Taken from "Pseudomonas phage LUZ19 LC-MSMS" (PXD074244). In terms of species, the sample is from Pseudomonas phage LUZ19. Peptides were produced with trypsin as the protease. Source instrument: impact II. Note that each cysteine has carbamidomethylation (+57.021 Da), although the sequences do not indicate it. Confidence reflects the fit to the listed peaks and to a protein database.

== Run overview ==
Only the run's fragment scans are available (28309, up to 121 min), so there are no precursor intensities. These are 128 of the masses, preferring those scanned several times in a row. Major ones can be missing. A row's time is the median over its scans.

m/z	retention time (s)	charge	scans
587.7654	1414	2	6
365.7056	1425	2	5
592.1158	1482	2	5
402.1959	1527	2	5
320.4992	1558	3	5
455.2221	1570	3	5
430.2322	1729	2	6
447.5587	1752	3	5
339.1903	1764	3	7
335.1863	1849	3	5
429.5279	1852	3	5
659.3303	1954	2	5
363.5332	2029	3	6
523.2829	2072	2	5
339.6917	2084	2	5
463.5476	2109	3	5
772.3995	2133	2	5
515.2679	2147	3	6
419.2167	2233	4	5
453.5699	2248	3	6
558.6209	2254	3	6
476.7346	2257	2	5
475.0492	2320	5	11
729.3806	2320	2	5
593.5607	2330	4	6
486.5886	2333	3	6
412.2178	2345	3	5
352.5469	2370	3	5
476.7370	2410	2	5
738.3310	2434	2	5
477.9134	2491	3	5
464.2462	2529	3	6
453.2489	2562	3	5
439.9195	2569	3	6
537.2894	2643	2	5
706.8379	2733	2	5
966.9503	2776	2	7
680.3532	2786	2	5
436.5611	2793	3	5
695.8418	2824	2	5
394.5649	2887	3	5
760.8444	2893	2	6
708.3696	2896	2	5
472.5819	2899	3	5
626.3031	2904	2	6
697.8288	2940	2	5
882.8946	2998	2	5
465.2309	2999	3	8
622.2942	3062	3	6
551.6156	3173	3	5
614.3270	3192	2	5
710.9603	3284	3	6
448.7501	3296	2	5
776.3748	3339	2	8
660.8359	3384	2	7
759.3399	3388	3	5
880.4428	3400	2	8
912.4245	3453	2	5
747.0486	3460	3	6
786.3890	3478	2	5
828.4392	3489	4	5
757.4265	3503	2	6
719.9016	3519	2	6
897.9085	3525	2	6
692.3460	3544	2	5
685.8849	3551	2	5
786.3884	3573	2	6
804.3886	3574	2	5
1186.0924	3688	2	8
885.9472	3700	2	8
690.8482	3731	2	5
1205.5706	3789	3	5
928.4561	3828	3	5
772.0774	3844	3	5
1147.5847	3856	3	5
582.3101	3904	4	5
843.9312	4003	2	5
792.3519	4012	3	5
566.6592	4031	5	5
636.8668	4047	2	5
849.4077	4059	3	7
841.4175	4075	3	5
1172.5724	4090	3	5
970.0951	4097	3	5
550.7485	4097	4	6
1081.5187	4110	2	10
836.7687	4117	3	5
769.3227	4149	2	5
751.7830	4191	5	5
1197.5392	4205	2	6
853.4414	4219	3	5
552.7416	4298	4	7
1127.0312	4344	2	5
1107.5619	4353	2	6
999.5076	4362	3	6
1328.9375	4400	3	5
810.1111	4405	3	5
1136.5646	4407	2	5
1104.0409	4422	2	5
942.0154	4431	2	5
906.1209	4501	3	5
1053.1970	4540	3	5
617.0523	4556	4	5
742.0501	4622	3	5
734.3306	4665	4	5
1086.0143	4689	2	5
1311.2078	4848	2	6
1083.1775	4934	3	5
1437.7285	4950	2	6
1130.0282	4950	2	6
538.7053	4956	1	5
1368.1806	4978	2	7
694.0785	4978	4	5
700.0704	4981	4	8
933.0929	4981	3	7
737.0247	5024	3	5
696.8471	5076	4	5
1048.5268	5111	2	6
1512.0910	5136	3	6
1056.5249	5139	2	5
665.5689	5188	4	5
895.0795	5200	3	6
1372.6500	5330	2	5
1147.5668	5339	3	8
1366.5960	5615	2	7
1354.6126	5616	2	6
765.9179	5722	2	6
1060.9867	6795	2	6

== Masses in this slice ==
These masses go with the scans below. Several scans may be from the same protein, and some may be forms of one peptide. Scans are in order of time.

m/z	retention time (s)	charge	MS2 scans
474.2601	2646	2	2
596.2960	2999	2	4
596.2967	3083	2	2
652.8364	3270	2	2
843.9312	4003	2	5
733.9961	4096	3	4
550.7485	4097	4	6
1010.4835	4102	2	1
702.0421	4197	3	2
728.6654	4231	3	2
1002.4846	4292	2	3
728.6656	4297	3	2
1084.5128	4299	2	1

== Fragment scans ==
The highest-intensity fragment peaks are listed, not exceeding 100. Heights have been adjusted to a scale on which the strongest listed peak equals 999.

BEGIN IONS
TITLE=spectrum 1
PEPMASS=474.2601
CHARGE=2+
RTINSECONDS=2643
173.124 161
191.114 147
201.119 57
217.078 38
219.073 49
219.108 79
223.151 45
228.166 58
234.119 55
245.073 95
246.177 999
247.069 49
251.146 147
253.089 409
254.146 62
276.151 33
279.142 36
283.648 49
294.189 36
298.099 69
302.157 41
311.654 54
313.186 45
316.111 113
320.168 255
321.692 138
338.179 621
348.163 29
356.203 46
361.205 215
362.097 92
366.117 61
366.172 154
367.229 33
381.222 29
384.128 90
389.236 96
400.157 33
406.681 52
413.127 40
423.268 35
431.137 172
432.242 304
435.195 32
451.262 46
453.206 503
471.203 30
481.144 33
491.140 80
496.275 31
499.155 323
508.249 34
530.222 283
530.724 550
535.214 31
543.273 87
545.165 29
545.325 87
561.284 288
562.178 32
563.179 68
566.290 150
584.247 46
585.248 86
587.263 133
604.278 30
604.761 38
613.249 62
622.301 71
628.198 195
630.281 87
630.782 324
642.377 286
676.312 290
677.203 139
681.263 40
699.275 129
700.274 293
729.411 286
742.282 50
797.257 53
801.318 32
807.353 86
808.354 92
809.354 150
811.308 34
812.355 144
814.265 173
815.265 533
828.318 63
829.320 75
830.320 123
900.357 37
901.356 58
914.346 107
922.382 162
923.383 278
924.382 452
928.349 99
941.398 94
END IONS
Plausible peptides:
1. AFSPGVLEK (confidence 0.50)
2. something else (confidence 0.50)
Protein: Major capsid protein (gp32, A9J7B7), if the peptide is right
Assigned peaks: [(642.38, "y6"), (729.41, "y7"), (191.11, "a2"), (321.69, "y6^2"), (389.24, "y3"), (545.33, "y5"), (219.11, "b2"), (356.20, "y7-H2O^2"), (276.15, "y2")]

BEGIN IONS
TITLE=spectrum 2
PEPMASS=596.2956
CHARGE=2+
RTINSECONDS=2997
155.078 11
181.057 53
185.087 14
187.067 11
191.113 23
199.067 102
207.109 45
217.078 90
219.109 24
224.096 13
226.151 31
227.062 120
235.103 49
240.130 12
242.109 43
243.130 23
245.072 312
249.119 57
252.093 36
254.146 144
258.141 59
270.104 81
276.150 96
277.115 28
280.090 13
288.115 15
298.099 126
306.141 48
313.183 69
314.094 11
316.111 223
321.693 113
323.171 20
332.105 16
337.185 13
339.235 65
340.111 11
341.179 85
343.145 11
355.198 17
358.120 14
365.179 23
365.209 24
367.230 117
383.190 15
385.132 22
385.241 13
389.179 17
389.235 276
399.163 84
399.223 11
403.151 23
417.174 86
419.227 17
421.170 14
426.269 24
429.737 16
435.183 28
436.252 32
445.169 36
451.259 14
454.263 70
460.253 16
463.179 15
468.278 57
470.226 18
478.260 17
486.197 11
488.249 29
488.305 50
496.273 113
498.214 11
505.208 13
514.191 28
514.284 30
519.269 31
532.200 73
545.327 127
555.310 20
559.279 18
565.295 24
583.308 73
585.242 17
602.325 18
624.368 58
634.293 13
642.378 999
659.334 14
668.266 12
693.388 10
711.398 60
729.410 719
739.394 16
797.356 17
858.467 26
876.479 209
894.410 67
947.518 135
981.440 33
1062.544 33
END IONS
Plausible peptides:
1. EDAFSPGVLEK (confidence 0.99)
Protein: Major capsid protein (gp32, A9J7B7)
Assigned peaks: [(642.38, "y6"), (729.41, "y7"), (245.07, "b2"), (389.24, "y3"), (316.11, "b3"), (876.48, "y8"), (947.52, "y9"), (545.33, "y5"), (298.10, "b3-H2O"), (227.06, "b2-H2O"), (367.23, "internal PGVL"), (321.69, "y6^2"), (496.27, "internal PGVLE"), (276.15, "y2"), (217.08, "a2"), (341.18, "internal SPGV"), (532.20, "b5-H2O"), (313.18, "y6-NH3^2"), (711.40, "y7-H2O"), (258.14, "y2-H2O"), (624.37, "y6-H2O"), (488.31, "y4"), (306.14, "internal AFS"), (445.17, "b4-H2O"), (1062.54, "y10"), (435.18, "a4"), (858.47, "y8-H2O"), (365.21, "y7^2"), (243.13, "internal LE"), (389.18, "internal FSPG"), (429.74, "y8-H2O^2"), (288.12, "a3"), (463.18, "b4"), (421.17, "internal DAFS"), (399.22, "internal GVLE")]

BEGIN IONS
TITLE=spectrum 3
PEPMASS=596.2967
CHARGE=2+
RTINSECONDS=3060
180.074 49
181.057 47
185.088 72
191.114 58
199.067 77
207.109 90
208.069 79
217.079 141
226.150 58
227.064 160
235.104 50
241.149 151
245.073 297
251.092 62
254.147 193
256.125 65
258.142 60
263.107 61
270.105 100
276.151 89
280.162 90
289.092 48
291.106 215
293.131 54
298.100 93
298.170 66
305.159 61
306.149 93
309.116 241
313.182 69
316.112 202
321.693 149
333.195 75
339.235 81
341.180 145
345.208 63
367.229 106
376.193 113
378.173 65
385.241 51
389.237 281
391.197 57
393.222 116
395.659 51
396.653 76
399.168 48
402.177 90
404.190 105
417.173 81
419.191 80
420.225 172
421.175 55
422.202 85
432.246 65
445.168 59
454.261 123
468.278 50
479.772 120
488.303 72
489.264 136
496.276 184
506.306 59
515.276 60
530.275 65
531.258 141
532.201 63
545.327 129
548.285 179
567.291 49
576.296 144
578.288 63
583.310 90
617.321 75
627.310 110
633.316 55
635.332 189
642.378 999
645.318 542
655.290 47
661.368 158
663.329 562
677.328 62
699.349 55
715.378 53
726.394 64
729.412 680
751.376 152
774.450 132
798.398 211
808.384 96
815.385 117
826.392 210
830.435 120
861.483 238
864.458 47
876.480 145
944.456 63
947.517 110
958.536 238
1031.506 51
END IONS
Same precursor as scan 2. Shared peaks include that scan's y3, y4, y5, y6, y6^2, y7, y8 and y9.
Plausible peptides:
1. EDAFSPGVLEK (confidence 0.99)
Protein: Major capsid protein (gp32, A9J7B7)
Assigned peaks: [(642.38, "y6"), (729.41, "y7"), (245.07, "b2"), (389.24, "y3"), (316.11, "b3"), (254.15, "internal PGV"), (496.28, "internal PGVLE"), (227.06, "b2-H2O"), (321.69, "y6^2"), (341.18, "internal SPGV"), (876.48, "y8"), (217.08, "a2"), (545.33, "y5"), (947.52, "y9"), (367.23, "internal PGVL"), (298.10, "b3-H2O"), (276.15, "y2"), (488.30, "y4"), (313.18, "y6-NH3^2"), (532.20, "b5-H2O"), (258.14, "y2-H2O"), (445.17, "b4-H2O")]

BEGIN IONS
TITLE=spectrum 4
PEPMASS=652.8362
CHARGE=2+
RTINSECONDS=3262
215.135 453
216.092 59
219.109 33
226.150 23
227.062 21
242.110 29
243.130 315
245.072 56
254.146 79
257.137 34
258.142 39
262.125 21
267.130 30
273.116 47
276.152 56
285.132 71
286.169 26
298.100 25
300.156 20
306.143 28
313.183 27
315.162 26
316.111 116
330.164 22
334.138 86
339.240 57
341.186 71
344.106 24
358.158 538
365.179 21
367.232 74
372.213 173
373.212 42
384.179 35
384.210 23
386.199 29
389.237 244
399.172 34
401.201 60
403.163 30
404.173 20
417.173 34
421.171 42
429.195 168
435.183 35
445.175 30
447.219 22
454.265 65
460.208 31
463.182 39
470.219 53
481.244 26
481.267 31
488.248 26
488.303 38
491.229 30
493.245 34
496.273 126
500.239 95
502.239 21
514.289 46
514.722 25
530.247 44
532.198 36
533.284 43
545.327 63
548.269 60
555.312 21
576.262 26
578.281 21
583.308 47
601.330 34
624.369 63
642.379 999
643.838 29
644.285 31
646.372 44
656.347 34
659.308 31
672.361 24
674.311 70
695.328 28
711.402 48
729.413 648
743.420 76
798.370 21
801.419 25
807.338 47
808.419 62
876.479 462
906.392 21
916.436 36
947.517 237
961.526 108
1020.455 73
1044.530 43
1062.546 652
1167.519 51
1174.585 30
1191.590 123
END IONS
Against scan 3, this peptide measures about 113.08 Da heavier. Recurring here: scan 3's y2, y3, y4, y5, y6, y7, y8 and y9. Moved by the same mass: that scan's b2 to 358.16 (b3 here), b3 to 429.20 (b4 here).
Plausible peptides:
1. LEDAFSPGVLEK (confidence 0.99)
Protein: Major capsid protein (gp32, A9J7B7)
Assigned peaks: [(642.38, "y6"), (1062.55, "y10"), (729.41, "y7"), (358.16, "b3"), (876.48, "y8"), (215.14, "a2"), (243.13, "b2"), (389.24, "y3"), (947.52, "y9"), (372.21, "y3-NH3"), (429.20, "b4"), (496.27, "internal PGVLE"), (1191.59, "y11"), (316.11, "internal EDA"), (334.14, "internal DAF"), (367.23, "internal PGVL"), (545.33, "y5"), (624.37, "y6-H2O"), (401.20, "a4"), (548.27, "a5"), (276.15, "y2"), (711.40, "y7-H2O"), (1044.53, "y10-H2O"), (421.17, "internal DAFS"), (463.18, "internal EDAF"), (258.14, "y2-H2O"), (488.30, "y4"), (916.44, "b9"), (643.84, "precursor-H2O^2"), (306.14, "internal AFS"), (313.18, "y6-NH3^2"), (576.26, "b5"), (298.10, "internal EDA-H2O"), (330.16, "a3")]

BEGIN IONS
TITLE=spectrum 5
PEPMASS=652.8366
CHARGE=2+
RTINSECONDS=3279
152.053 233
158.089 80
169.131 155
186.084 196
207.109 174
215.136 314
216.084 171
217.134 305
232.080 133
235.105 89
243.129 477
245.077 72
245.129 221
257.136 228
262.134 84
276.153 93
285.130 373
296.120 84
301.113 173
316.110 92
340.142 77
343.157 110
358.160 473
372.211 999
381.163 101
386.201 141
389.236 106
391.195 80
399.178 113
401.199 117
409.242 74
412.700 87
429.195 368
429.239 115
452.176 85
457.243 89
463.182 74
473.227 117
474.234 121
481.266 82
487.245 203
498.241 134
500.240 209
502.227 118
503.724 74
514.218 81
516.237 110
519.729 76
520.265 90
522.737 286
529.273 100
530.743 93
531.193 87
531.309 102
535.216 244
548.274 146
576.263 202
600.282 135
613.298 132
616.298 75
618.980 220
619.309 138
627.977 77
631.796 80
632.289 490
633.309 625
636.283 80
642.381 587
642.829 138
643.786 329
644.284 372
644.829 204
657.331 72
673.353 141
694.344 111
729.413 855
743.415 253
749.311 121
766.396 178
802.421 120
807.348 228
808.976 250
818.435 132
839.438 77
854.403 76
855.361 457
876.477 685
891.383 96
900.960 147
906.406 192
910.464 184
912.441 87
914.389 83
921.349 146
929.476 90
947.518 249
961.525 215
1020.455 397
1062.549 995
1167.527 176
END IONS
The same precursor as scan 4 and at about the same time. Shared peaks include that scan's b5, y2, y3, y6, y7, y8, y9 and y10.
Plausible peptides:
1. LEDAFSPGVLEK (confidence 0.99)
Protein: Major capsid protein (gp32, A9J7B7)
Assigned peaks: [(372.21, "y3-NH3"), (1062.55, "y10"), (729.41, "y7"), (876.48, "y8"), (642.38, "y6"), (243.13, "b2"), (358.16, "b3"), (429.20, "b4"), (215.14, "a2"), (947.52, "y9"), (576.26, "b5"), (401.20, "a4"), (389.24, "y3"), (276.15, "y2"), (316.11, "internal EDA"), (340.14, "b3-H2O"), (463.18, "internal EDAF")]

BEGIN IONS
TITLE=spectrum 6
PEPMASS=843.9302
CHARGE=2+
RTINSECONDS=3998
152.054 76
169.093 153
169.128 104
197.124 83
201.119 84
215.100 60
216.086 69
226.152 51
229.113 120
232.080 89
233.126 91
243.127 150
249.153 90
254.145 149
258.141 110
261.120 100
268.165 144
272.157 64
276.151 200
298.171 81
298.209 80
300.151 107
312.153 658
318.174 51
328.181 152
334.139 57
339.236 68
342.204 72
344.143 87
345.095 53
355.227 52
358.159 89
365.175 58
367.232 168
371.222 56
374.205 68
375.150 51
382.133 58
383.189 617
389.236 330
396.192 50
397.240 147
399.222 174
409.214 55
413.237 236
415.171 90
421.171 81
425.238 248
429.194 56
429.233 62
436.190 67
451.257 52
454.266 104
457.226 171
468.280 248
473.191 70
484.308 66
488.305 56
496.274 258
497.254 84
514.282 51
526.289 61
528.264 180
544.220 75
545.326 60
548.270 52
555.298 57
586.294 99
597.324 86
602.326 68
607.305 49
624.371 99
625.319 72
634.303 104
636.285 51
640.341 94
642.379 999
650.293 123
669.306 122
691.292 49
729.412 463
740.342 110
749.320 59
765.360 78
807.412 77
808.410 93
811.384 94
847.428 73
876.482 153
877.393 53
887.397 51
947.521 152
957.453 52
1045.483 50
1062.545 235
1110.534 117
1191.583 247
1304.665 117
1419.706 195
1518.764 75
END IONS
Against scan 5, this peptide measures about 382.19 Da heavier. The peaks in common include that scan's y2, y3, y6, y7, y8, y9 and y10. Shifted by that mass: that scan's b2 to 625.32 (b6 here), b3 to 740.34 (b7 here), b4 to 811.38 (b8 here).
Plausible peptides:
1. APVDLEDAFSPGVLEK (confidence 0.99)
Protein: Major capsid protein (gp32, A9J7B7)
Assigned peaks: [(642.38, "y6"), (312.15, "internal PVD"), (383.19, "b4"), (729.41, "y7"), (389.24, "y3"), (496.27, "b5"), (468.28, "a5"), (425.24, "internal PVDL"), (1191.58, "y11"), (1062.55, "y10"), (276.15, "y2"), (1419.71, "y13"), (399.22, "internal GVLE"), (457.23, "internal VDLE"), (367.23, "internal PGVL"), (876.48, "y8"), (947.52, "y9"), (268.17, "b3"), (669.31, "internal PVDLED"), (1304.67, "y12"), (740.34, "b7"), (258.14, "y2-H2O"), (624.37, "y6-H2O"), (811.38, "b8"), (808.41, "y15^2"), (358.16, "internal DLE"), (597.32, "a6"), (421.17, "internal DAFS"), (1518.76, "y14"), (625.32, "b6"), (215.10, "internal VD"), (545.33, "y5"), (365.18, "b4-H2O"), (334.14, "internal DAF"), (429.19, "internal LEDA"), (488.31, "y4"), (371.22, "y3-H2O"), (1045.48, "b10"), (607.31, "b6-H2O")]

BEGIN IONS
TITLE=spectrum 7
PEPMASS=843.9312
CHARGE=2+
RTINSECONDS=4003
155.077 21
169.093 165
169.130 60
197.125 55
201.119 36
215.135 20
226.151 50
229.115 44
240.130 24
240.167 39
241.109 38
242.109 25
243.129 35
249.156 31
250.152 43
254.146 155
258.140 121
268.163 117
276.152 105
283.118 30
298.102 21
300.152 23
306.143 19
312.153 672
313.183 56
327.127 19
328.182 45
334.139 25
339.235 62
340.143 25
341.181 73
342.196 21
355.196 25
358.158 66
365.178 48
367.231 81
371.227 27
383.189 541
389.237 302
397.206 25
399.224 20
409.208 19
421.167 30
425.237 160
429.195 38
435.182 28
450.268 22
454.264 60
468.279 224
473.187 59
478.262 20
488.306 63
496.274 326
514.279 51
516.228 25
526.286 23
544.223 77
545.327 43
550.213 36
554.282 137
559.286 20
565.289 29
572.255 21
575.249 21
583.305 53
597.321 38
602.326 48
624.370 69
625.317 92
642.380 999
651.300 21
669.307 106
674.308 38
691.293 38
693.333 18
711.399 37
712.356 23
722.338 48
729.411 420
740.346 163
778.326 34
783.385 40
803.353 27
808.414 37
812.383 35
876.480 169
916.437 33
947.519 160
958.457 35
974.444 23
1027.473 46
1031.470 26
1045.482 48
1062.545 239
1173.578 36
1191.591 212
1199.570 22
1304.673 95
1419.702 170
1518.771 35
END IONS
Same precursor as scan 6 and at about the same time. The peaks in common include scan 6's y8, y9, y10, y11, y12, y13, y14 and y15^2.
Plausible peptides:
1. APVDLEDAFSPGVLEK (confidence 0.99)
Protein: Major capsid protein (gp32, A9J7B7)
Assigned peaks: [(642.38, "y6"), (312.15, "internal PVD"), (383.19, "b4"), (729.41, "y7"), (496.27, "b5"), (389.24, "y3"), (1062.55, "y10"), (468.28, "a5"), (1191.59, "y11"), (1419.70, "y13"), (876.48, "y8"), (740.35, "b7"), (947.52, "y9"), (425.24, "internal PVDL"), (554.28, "internal PVDLE"), (258.14, "y2-H2O"), (268.16, "b3"), (669.31, "internal PVDLED"), (276.15, "y2"), (1304.67, "y12"), (625.32, "b6"), (367.23, "internal PGVL"), (341.18, "internal SPGV"), (624.37, "y6-H2O"), (358.16, "internal DLE"), (488.31, "y4"), (473.19, "internal DLED"), (1045.48, "b10"), (722.34, "b7-H2O"), (365.18, "b4-H2O"), (1027.47, "b10-H2O"), (545.33, "y5"), (250.15, "b3-H2O"), (240.17, "a3"), (429.20, "internal LEDA"), (597.32, "a6"), (711.40, "y7-H2O"), (808.41, "y15^2"), (1173.58, "y11-H2O"), (958.46, "b9"), (1518.77, "y14"), (371.23, "y3-H2O"), (334.14, "internal DAF"), (355.20, "a4"), (1199.57, "b12"), (478.26, "b5-H2O"), (399.22, "internal GVLE"), (306.14, "internal AFS")]

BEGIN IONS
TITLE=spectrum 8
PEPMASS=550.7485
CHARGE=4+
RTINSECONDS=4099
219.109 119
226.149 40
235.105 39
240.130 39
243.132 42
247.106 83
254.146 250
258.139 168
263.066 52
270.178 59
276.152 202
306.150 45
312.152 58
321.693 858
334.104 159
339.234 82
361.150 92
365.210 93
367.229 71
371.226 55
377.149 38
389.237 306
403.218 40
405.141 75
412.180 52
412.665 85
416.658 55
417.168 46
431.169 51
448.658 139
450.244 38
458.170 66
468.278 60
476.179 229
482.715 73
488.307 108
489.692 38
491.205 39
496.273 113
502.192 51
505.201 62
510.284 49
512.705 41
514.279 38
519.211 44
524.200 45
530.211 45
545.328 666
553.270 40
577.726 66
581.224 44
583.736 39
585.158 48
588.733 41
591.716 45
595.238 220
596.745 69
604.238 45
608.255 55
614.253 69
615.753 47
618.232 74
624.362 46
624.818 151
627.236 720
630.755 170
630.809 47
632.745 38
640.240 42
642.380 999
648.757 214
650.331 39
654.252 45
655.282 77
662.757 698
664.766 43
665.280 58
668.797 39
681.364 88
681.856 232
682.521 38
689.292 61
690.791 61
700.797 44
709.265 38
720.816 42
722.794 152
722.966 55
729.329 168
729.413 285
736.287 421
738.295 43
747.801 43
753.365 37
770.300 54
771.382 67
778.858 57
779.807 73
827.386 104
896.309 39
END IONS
Compared with scan 7, this peptide measures about 513.12 Da heavier. Recurring here: scan 7's y2, y3, y4, y5, y6 and y7. Moved by the same mass: that scan's b4 to 896.31 (b9 here).
Plausible peptides:
1. AAAM[+15.9949]DAPVDLEDAFSPGVLEK with a calcium ion in place of two protons (+37.947 Da); the site is not settled (confidence 0.90)
Protein: Major capsid protein (gp32, A9J7B7)
Assigned peaks: [(642.38, "y6"), (321.69, "y6^2"), (545.33, "y5"), (389.24, "y3"), (729.41, "y7"), (476.18, "b5"), (276.15, "y2"), (729.33, "y13^2"), (334.10, "internal AM[+15.9949]D"), (496.27, "internal PGVLE"), (488.31, "y4"), (827.39, "y15^2"), (365.21, "y7^2"), (361.15, "b4"), (405.14, "internal AAM[+15.9949]D"), (367.23, "internal PGVL"), (458.17, "b5-H2O"), (270.18, "internal GVL"), (778.86, "y14^2"), (371.23, "y3-H2O"), (412.18, "b5-CH4SO"), (624.36, "y6-H2O"), (720.82, "y13-NH3^2"), (896.31, "b9")]

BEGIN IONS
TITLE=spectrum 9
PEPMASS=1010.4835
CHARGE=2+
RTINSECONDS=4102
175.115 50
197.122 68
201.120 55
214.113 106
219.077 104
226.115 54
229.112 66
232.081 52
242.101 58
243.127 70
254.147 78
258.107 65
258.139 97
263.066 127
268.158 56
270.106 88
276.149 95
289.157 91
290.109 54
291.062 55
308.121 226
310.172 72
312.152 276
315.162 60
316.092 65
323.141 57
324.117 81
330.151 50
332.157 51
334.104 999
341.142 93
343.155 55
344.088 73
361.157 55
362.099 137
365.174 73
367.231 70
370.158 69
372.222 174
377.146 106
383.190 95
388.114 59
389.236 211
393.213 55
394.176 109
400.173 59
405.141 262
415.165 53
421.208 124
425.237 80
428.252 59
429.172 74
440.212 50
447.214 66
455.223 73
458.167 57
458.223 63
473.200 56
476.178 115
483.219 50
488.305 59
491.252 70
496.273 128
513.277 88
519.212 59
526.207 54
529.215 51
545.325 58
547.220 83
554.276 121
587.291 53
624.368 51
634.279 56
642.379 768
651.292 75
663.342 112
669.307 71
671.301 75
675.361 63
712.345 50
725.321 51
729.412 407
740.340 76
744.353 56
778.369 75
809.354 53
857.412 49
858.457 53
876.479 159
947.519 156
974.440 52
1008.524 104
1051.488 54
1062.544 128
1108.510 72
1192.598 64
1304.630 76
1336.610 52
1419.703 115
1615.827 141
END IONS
Against scan 8, the neutral mass is about 180.01 Da lighter. The peaks in common include scan 8's y2, y3, y4, y5, y6 and y7.
Plausible peptides:
1. AM[+15.9949]DAPVDLEDAFSPGVLEK (confidence 0.99)
Protein: Major capsid protein (gp32, A9J7B7)
Assigned peaks: [(334.10, "b3"), (642.38, "y6"), (729.41, "y7"), (312.15, "internal PVD"), (405.14, "b4"), (389.24, "y3"), (876.48, "y8"), (947.52, "y9"), (1615.83, "y15"), (496.27, "internal PGVLE"), (1062.54, "y10"), (554.28, "internal PVDLE"), (1419.70, "y13"), (377.15, "a4"), (219.08, "b2"), (258.14, "y2-H2O"), (276.15, "y2"), (383.19, "internal DAPV"), (341.14, "b4-CH4SO"), (270.11, "b3-CH4SO"), (425.24, "internal PVDL"), (254.15, "internal PGV"), (669.31, "internal PVDLED"), (367.23, "internal PGVL"), (316.09, "b3-H2O"), (488.31, "y4"), (545.33, "y5"), (858.46, "y8-H2O"), (587.29, "y11-H2O^2"), (332.16, "internal FSP"), (624.37, "y6-H2O")]

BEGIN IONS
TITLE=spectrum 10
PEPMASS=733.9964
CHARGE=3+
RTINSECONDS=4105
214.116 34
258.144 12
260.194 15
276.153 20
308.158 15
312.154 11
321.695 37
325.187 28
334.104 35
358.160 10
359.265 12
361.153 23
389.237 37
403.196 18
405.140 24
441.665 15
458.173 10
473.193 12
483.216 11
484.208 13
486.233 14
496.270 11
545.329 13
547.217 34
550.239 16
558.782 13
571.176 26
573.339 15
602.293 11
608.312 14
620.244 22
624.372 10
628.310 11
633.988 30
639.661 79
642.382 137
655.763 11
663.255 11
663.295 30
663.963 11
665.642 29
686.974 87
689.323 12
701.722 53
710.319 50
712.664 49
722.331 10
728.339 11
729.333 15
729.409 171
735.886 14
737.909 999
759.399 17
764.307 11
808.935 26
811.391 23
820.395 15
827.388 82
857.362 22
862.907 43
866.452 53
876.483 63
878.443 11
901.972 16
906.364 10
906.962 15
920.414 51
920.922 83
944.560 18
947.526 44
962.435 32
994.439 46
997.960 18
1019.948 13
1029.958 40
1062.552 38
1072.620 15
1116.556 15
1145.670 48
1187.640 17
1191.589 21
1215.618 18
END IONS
The same neutral mass as scan 8, in a different charge state and at about the same time. Recurring here: scan 8's y2, y3, y5, y6, y6^2, y7, y13^2 and y15^2.
Plausible peptides:
1. AAAM[+15.9949]DAPVDLEDAFSPGVLEK, carrying a calcium ion in place of two protons (+37.947 Da) at an undetermined site (confidence 0.90)
Protein: Major capsid protein (gp32, A9J7B7)
Assigned peaks: [(729.41, "y7"), (642.38, "y6"), (920.92, "y17^2 13C"), (827.39, "y15^2"), (876.48, "y8"), (920.41, "y17^2"), (710.32, "y20^3"), (712.66, "precursor-CH4SO^3"), (947.53, "y9"), (862.91, "y16^2"), (1062.55, "y10"), (389.24, "y3"), (321.70, "y6^2"), (334.10, "internal AM[+15.9949]D"), (547.22, "b6"), (214.12, "b3"), (361.15, "b4"), (1191.59, "y11"), (276.15, "y2"), (403.20, "internal AFSP"), (729.33, "y13^2"), (545.33, "y5"), (258.14, "y2-H2O"), (483.22, "b6-CH4SO"), (624.37, "y6-H2O"), (458.17, "b5-H2O"), (358.16, "internal LED")]

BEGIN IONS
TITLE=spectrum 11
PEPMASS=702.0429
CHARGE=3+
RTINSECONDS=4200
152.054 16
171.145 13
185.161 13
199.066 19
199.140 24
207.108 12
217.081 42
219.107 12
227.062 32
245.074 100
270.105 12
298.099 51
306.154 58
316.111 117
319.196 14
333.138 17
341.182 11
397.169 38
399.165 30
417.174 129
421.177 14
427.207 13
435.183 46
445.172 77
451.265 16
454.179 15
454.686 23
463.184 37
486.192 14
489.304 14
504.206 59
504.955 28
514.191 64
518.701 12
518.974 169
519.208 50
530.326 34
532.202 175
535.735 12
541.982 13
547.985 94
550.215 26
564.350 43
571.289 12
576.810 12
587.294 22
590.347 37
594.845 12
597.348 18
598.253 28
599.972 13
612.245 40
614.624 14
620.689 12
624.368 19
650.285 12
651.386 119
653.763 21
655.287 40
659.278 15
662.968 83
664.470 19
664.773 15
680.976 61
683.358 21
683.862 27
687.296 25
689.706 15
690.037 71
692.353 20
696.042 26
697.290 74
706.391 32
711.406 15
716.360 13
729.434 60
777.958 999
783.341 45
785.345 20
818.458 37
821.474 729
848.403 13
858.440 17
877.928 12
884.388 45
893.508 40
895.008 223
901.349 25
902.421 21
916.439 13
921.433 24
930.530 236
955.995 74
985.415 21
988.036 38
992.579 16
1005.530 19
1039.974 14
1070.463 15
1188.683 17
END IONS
Against scan 3, this peptide measures about 912.53 Da heavier. Recurring here: scan 3's b2 and b3. Shifted by that mass, divided by the ion's charge: scan 3's y2 to 1188.68 (y11 here), y6^2 to 777.96 (y15^2 here).
Plausible peptides:
1. EDAFSPGVLEKLDLTGLTAK (confidence 0.99)
Protein: Major capsid protein (gp32, A9J7B7)
Assigned peaks: [(777.96, "y15^2"), (821.47, "y16^2"), (930.53, "y18^2"), (895.01, "y17^2"), (532.20, "b5-H2O"), (651.39, "y12^2"), (316.11, "b3"), (245.07, "b2"), (445.17, "b4-H2O"), (729.43, "y14^2"), (298.10, "b3-H2O"), (217.08, "a2"), (988.04, "y19^2"), (590.35, "y6"), (463.18, "b4"), (818.46, "y8"), (530.33, "y10^2"), (227.06, "b2-H2O"), (550.22, "b5"), (696.04, "precursor-H2O^3"), (587.29, "b11^2"), (692.35, "b13-H2O^2"), (785.35, "b8-H2O"), (624.37, "internal PGVLEK"), (1188.68, "y11"), (489.30, "y5"), (319.20, "y3"), (916.44, "b9"), (594.85, "y11^2"), (620.69, "y18^3"), (341.18, "internal SPGV")]

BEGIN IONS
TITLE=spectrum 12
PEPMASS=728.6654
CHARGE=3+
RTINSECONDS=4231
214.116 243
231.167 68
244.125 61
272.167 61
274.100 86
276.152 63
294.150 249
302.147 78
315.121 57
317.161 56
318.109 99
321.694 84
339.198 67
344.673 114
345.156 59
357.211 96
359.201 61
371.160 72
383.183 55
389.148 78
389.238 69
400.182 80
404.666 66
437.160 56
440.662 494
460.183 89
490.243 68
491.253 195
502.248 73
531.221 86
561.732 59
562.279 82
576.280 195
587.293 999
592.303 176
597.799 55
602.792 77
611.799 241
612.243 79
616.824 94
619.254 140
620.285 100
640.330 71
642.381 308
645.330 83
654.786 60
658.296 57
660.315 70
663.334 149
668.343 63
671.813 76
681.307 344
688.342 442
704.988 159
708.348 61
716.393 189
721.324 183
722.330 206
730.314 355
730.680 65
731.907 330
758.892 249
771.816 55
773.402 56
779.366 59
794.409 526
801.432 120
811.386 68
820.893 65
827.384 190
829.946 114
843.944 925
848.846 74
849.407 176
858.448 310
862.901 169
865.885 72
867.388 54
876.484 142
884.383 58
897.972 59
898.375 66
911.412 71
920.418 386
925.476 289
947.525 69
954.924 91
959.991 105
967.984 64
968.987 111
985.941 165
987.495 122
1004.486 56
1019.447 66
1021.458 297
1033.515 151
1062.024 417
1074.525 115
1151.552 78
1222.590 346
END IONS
Relative to scan 7, the neutral mass is about 497.13 Da heavier. Recurring here: scan 7's y2, y3, y6, y8 and y9.
Plausible peptides:
1. AAAMDAPVDLEDAFSPGVLEK plus a potassium ion in place of a proton (+37.956 Da), site not determined (confidence 0.90)
Protein: Major capsid protein (gp32, A9J7B7)
Assigned peaks: [(587.29, "y11-H2O^2"), (920.42, "y17^2"), (681.31, "y19^3"), (642.38, "y6"), (1021.46, "y19^2"), (214.12, "b3"), (827.38, "y15^2"), (862.90, "y16^2"), (985.94, "y18^2"), (704.99, "y20^3"), (876.48, "y8"), (318.11, "internal AMD"), (460.18, "b5"), (531.22, "b6"), (321.69, "y6^2"), (389.15, "internal AAMD"), (911.41, "y17-H2O^2"), (947.53, "y9"), (389.24, "y3"), (276.15, "y2"), (345.16, "b4"), (317.16, "a4")]

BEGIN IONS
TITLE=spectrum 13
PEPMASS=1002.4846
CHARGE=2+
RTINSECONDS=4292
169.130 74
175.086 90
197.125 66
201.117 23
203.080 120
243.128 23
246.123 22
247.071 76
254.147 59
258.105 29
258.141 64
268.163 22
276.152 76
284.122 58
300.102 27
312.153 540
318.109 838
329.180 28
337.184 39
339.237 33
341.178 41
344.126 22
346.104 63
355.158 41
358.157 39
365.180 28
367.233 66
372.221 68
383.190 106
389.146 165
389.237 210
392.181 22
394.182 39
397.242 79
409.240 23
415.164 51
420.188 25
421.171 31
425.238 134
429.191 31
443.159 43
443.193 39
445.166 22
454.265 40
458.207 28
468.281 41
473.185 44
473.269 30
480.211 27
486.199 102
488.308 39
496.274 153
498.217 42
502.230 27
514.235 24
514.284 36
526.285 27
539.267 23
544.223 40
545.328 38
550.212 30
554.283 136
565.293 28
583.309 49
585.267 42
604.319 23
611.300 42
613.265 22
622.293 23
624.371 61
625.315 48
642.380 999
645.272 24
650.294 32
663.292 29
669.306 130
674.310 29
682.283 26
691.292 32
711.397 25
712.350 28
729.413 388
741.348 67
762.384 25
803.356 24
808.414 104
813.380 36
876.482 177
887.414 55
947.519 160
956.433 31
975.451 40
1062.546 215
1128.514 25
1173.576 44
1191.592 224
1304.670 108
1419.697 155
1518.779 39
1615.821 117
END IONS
Relative to scan 9, this peptide measures about 16.00 Da lighter. The peaks in common include scan 9's y5, y6, y7, y8, y9, y10, y13 and y15. Shifted by that mass: that scan's b3 to 318.11, b4 to 389.15.
Plausible peptides:
1. AMDAPVDLEDAFSPGVLEK (confidence 0.99)
Protein: Major capsid protein (gp32, A9J7B7)
Assigned peaks: [(642.38, "y6"), (318.11, "b3"), (312.15, "internal PVD"), (729.41, "y7"), (1191.59, "y11"), (1062.55, "y10"), (389.24, "y3"), (876.48, "y8"), (389.15, "b4"), (947.52, "y9"), (1419.70, "y13"), (496.27, "internal PGVLE"), (554.28, "internal PVDLE"), (425.24, "internal PVDL"), (669.31, "internal PVDLED"), (1615.82, "y15"), (1304.67, "y12"), (383.19, "internal DAPV"), (808.41, "y15^2"), (486.20, "b5"), (276.15, "y2"), (367.23, "internal PGVL"), (258.14, "y2-H2O"), (624.37, "y6-H2O"), (284.12, "internal DAP"), (415.16, "internal MDAP"), (473.19, "internal DLED"), (1173.58, "y11-H2O"), (585.27, "b6"), (1518.78, "y14"), (488.31, "y4"), (545.33, "y5"), (813.38, "b8"), (421.17, "internal DAFS"), (458.21, "a5"), (300.10, "b3-H2O"), (682.28, "b7-H2O"), (711.40, "y7-H2O"), (268.16, "internal APV")]

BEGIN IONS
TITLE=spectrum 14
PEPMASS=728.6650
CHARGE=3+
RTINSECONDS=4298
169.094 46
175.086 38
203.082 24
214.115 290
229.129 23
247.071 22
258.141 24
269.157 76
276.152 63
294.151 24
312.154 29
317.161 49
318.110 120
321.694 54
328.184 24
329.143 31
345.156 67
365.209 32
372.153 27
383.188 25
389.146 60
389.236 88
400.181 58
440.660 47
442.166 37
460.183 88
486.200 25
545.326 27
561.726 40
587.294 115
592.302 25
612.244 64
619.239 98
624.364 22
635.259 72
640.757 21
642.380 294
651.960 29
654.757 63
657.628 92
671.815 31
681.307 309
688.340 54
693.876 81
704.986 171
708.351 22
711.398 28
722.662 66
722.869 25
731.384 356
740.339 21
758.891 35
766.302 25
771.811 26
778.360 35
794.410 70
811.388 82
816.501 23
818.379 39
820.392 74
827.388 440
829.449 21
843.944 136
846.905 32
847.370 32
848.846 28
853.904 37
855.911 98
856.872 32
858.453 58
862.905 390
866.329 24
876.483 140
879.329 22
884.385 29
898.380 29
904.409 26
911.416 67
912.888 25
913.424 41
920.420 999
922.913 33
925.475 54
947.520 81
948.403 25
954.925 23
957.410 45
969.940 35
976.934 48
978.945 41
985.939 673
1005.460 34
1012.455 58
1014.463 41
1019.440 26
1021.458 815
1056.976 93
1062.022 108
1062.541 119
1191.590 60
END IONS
Compared with scan 8, this peptide measures about 15.99 Da lighter. Shared peaks include scan 8's y2, y3, y5, y6, y6^2, y7^2 and y15^2. Moved by the same mass: that scan's b4 to 345.16, b5 to 460.18.
Plausible peptides:
1. AAAMDAPVDLEDAFSPGVLEK with a calcium ion in place of two protons (+37.947 Da) (unlocalised) (confidence 0.90)
Protein: Major capsid protein (gp32, A9J7B7)
Assigned peaks: [(920.42, "y17^2"), (1021.46, "y19^2"), (985.94, "y18^2"), (827.39, "y15^2"), (862.91, "y16^2"), (681.31, "y19^3"), (642.38, "y6"), (214.12, "b3"), (704.99, "y20^3"), (876.48, "y8"), (318.11, "internal AMD"), (1062.54, "y10"), (587.29, "y11-H2O^2"), (1056.98, "y20^2"), (657.63, "y18^3"), (460.18, "b5"), (389.24, "y3"), (947.52, "y9"), (345.16, "b4"), (911.42, "y17-H2O^2"), (722.66, "precursor-H2O^3"), (276.15, "y2"), (1191.59, "y11"), (389.15, "internal AAMD"), (1012.46, "y19-H2O^2"), (321.69, "y6^2"), (317.16, "a4"), (976.93, "y18-H2O^2"), (818.38, "y15-H2O^2"), (853.90, "y16-H2O^2"), (365.21, "y7^2"), (711.40, "y7-H2O"), (545.33, "y5"), (383.19, "internal DAPV"), (203.08, "internal AM"), (258.14, "y2-H2O"), (624.36, "y6-H2O")]

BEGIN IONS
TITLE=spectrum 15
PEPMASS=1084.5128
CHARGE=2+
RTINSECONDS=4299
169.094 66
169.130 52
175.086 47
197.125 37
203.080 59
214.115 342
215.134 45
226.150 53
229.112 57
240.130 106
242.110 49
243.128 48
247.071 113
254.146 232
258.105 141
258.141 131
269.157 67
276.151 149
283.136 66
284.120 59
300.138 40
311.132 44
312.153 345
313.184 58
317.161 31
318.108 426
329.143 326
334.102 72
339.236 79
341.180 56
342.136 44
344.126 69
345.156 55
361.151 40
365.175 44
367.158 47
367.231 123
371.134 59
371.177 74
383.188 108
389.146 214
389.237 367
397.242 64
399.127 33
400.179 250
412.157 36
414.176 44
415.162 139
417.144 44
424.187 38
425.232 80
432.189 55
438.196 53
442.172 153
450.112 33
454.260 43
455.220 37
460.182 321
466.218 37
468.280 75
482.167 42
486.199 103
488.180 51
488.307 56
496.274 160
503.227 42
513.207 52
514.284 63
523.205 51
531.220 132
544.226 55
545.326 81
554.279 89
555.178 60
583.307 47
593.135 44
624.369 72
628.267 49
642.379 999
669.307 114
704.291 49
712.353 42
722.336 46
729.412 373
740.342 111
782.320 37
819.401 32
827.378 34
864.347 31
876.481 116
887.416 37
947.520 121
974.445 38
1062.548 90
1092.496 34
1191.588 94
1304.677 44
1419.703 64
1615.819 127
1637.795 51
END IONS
Against scan 14, this peptide measures about 15.96 Da lighter. The peaks in common include scan 14's y2, y3, y5, y6, y8, y9, y10 and y11. Shifted by that mass, divided by the ion's charge: that scan's y15^2 to 819.40.
Plausible peptides:
1. AAAMDAPVDLEDAFSPGVLEK plus a sodium ion in place of a proton (+21.982 Da), site not determined (confidence 0.90)
Protein: Major capsid protein (gp32, A9J7B7)
Assigned peaks: [(642.38, "y6"), (318.11, "internal AMD"), (729.41, "y7"), (389.24, "y3"), (214.12, "b3"), (460.18, "b5"), (389.15, "internal AAMD"), (496.27, "internal PGVLE"), (442.17, "b5-H2O"), (276.15, "y2"), (415.16, "internal MDAP"), (531.22, "b6"), (258.14, "y2-H2O"), (367.23, "internal PGVL"), (947.52, "y9"), (876.48, "y8"), (383.19, "internal DAPV"), (1191.59, "y11"), (1062.55, "y10"), (545.33, "y5"), (624.37, "y6-H2O"), (284.12, "internal DAP"), (488.31, "y4"), (341.18, "internal SPGV"), (345.16, "b4"), (432.19, "a5"), (513.21, "b6-H2O"), (1637.80, "y15"), (242.11, "internal SPG"), (628.27, "b7"), (1304.68, "y12"), (503.23, "a6"), (819.40, "y15^2"), (317.16, "a4"), (864.35, "b9")]

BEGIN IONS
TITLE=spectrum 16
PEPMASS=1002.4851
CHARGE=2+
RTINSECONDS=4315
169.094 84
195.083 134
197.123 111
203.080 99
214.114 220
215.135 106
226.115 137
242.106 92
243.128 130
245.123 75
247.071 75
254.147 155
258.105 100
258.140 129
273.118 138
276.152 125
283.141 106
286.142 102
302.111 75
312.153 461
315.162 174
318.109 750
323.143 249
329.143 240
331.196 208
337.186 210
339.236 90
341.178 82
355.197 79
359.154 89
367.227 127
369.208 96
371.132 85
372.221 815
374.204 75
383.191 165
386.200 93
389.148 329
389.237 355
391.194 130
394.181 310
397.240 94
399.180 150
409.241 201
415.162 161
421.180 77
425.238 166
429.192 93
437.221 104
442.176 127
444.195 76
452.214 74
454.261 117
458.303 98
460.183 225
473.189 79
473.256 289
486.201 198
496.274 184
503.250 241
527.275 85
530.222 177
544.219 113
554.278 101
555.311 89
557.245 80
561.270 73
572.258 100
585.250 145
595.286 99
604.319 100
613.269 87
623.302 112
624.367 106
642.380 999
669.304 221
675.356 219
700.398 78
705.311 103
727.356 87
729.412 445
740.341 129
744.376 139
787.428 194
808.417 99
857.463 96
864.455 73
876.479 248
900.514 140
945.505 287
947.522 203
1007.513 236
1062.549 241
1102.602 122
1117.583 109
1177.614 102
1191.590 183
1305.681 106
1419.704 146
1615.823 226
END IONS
Same precursor as scan 13 and at about the same time. Shared peaks include scan 13's y7, y8, y9, y10, y11, y13, y15 and y15^2.
Plausible peptides:
1. AMDAPVDLEDAFSPGVLEK (confidence 0.99)
Protein: Major capsid protein (gp32, A9J7B7)
Assigned peaks: [(642.38, "y6"), (318.11, "b3"), (312.15, "internal PVD"), (729.41, "y7"), (389.24, "y3"), (389.15, "b4"), (876.48, "y8"), (1062.55, "y10"), (1615.82, "y15"), (669.30, "internal PVDLED"), (947.52, "y9"), (486.20, "b5"), (496.27, "internal PGVLE"), (1191.59, "y11"), (425.24, "internal PVDL"), (383.19, "internal DAPV"), (415.16, "internal MDAP"), (1419.70, "y13"), (258.14, "y2-H2O"), (276.15, "y2"), (624.37, "y6-H2O"), (554.28, "internal PVDLE"), (808.42, "y15^2"), (371.13, "b4-H2O"), (341.18, "internal SPGV"), (473.19, "internal DLED")]

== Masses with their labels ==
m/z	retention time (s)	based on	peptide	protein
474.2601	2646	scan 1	AFSPGVLEK (uncertain)	gp32, if the peptide is right
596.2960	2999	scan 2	EDAFSPGVLEK	gp32
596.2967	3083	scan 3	EDAFSPGVLEK	gp32
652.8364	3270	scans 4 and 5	LEDAFSPGVLEK	gp32
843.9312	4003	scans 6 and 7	APVDLEDAFSPGVLEK	gp32
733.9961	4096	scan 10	AAAM[+15.9949]DAPVDLEDAFSPGVLEK plus a calcium ion in place of two protons (+37.947 Da), site not determined	gp32
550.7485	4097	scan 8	AAAM[+15.9949]DAPVDLEDAFSPGVLEK, carrying a calcium ion in place of two protons (+37.947 Da) at an undetermined site	gp32
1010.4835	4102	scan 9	AM[+15.9949]DAPVDLEDAFSPGVLEK	gp32
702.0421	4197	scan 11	EDAFSPGVLEKLDLTGLTAK	gp32
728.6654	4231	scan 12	AAAMDAPVDLEDAFSPGVLEK, carrying a potassium ion in place of a proton (+37.956 Da) at an undetermined site	gp32
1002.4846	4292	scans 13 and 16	AMDAPVDLEDAFSPGVLEK	gp32
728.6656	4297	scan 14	AAAMDAPVDLEDAFSPGVLEK and a calcium ion in place of two protons (+37.947 Da), position not fixed by the fragments	gp32
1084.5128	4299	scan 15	AAAMDAPVDLEDAFSPGVLEK with a sodium ion in place of a proton (+21.982 Da) (unlocalised)	gp32

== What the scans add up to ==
- Scans 2, 3, 4, 5, 6, 7, 8, 9, 10, 11, 12, 13, 14, 15 and 16: 6 peptides of Major capsid protein (gp32, A9J7B7). These scans cover residues 137-166 of its 335 residues. Scan 1 may belong here too.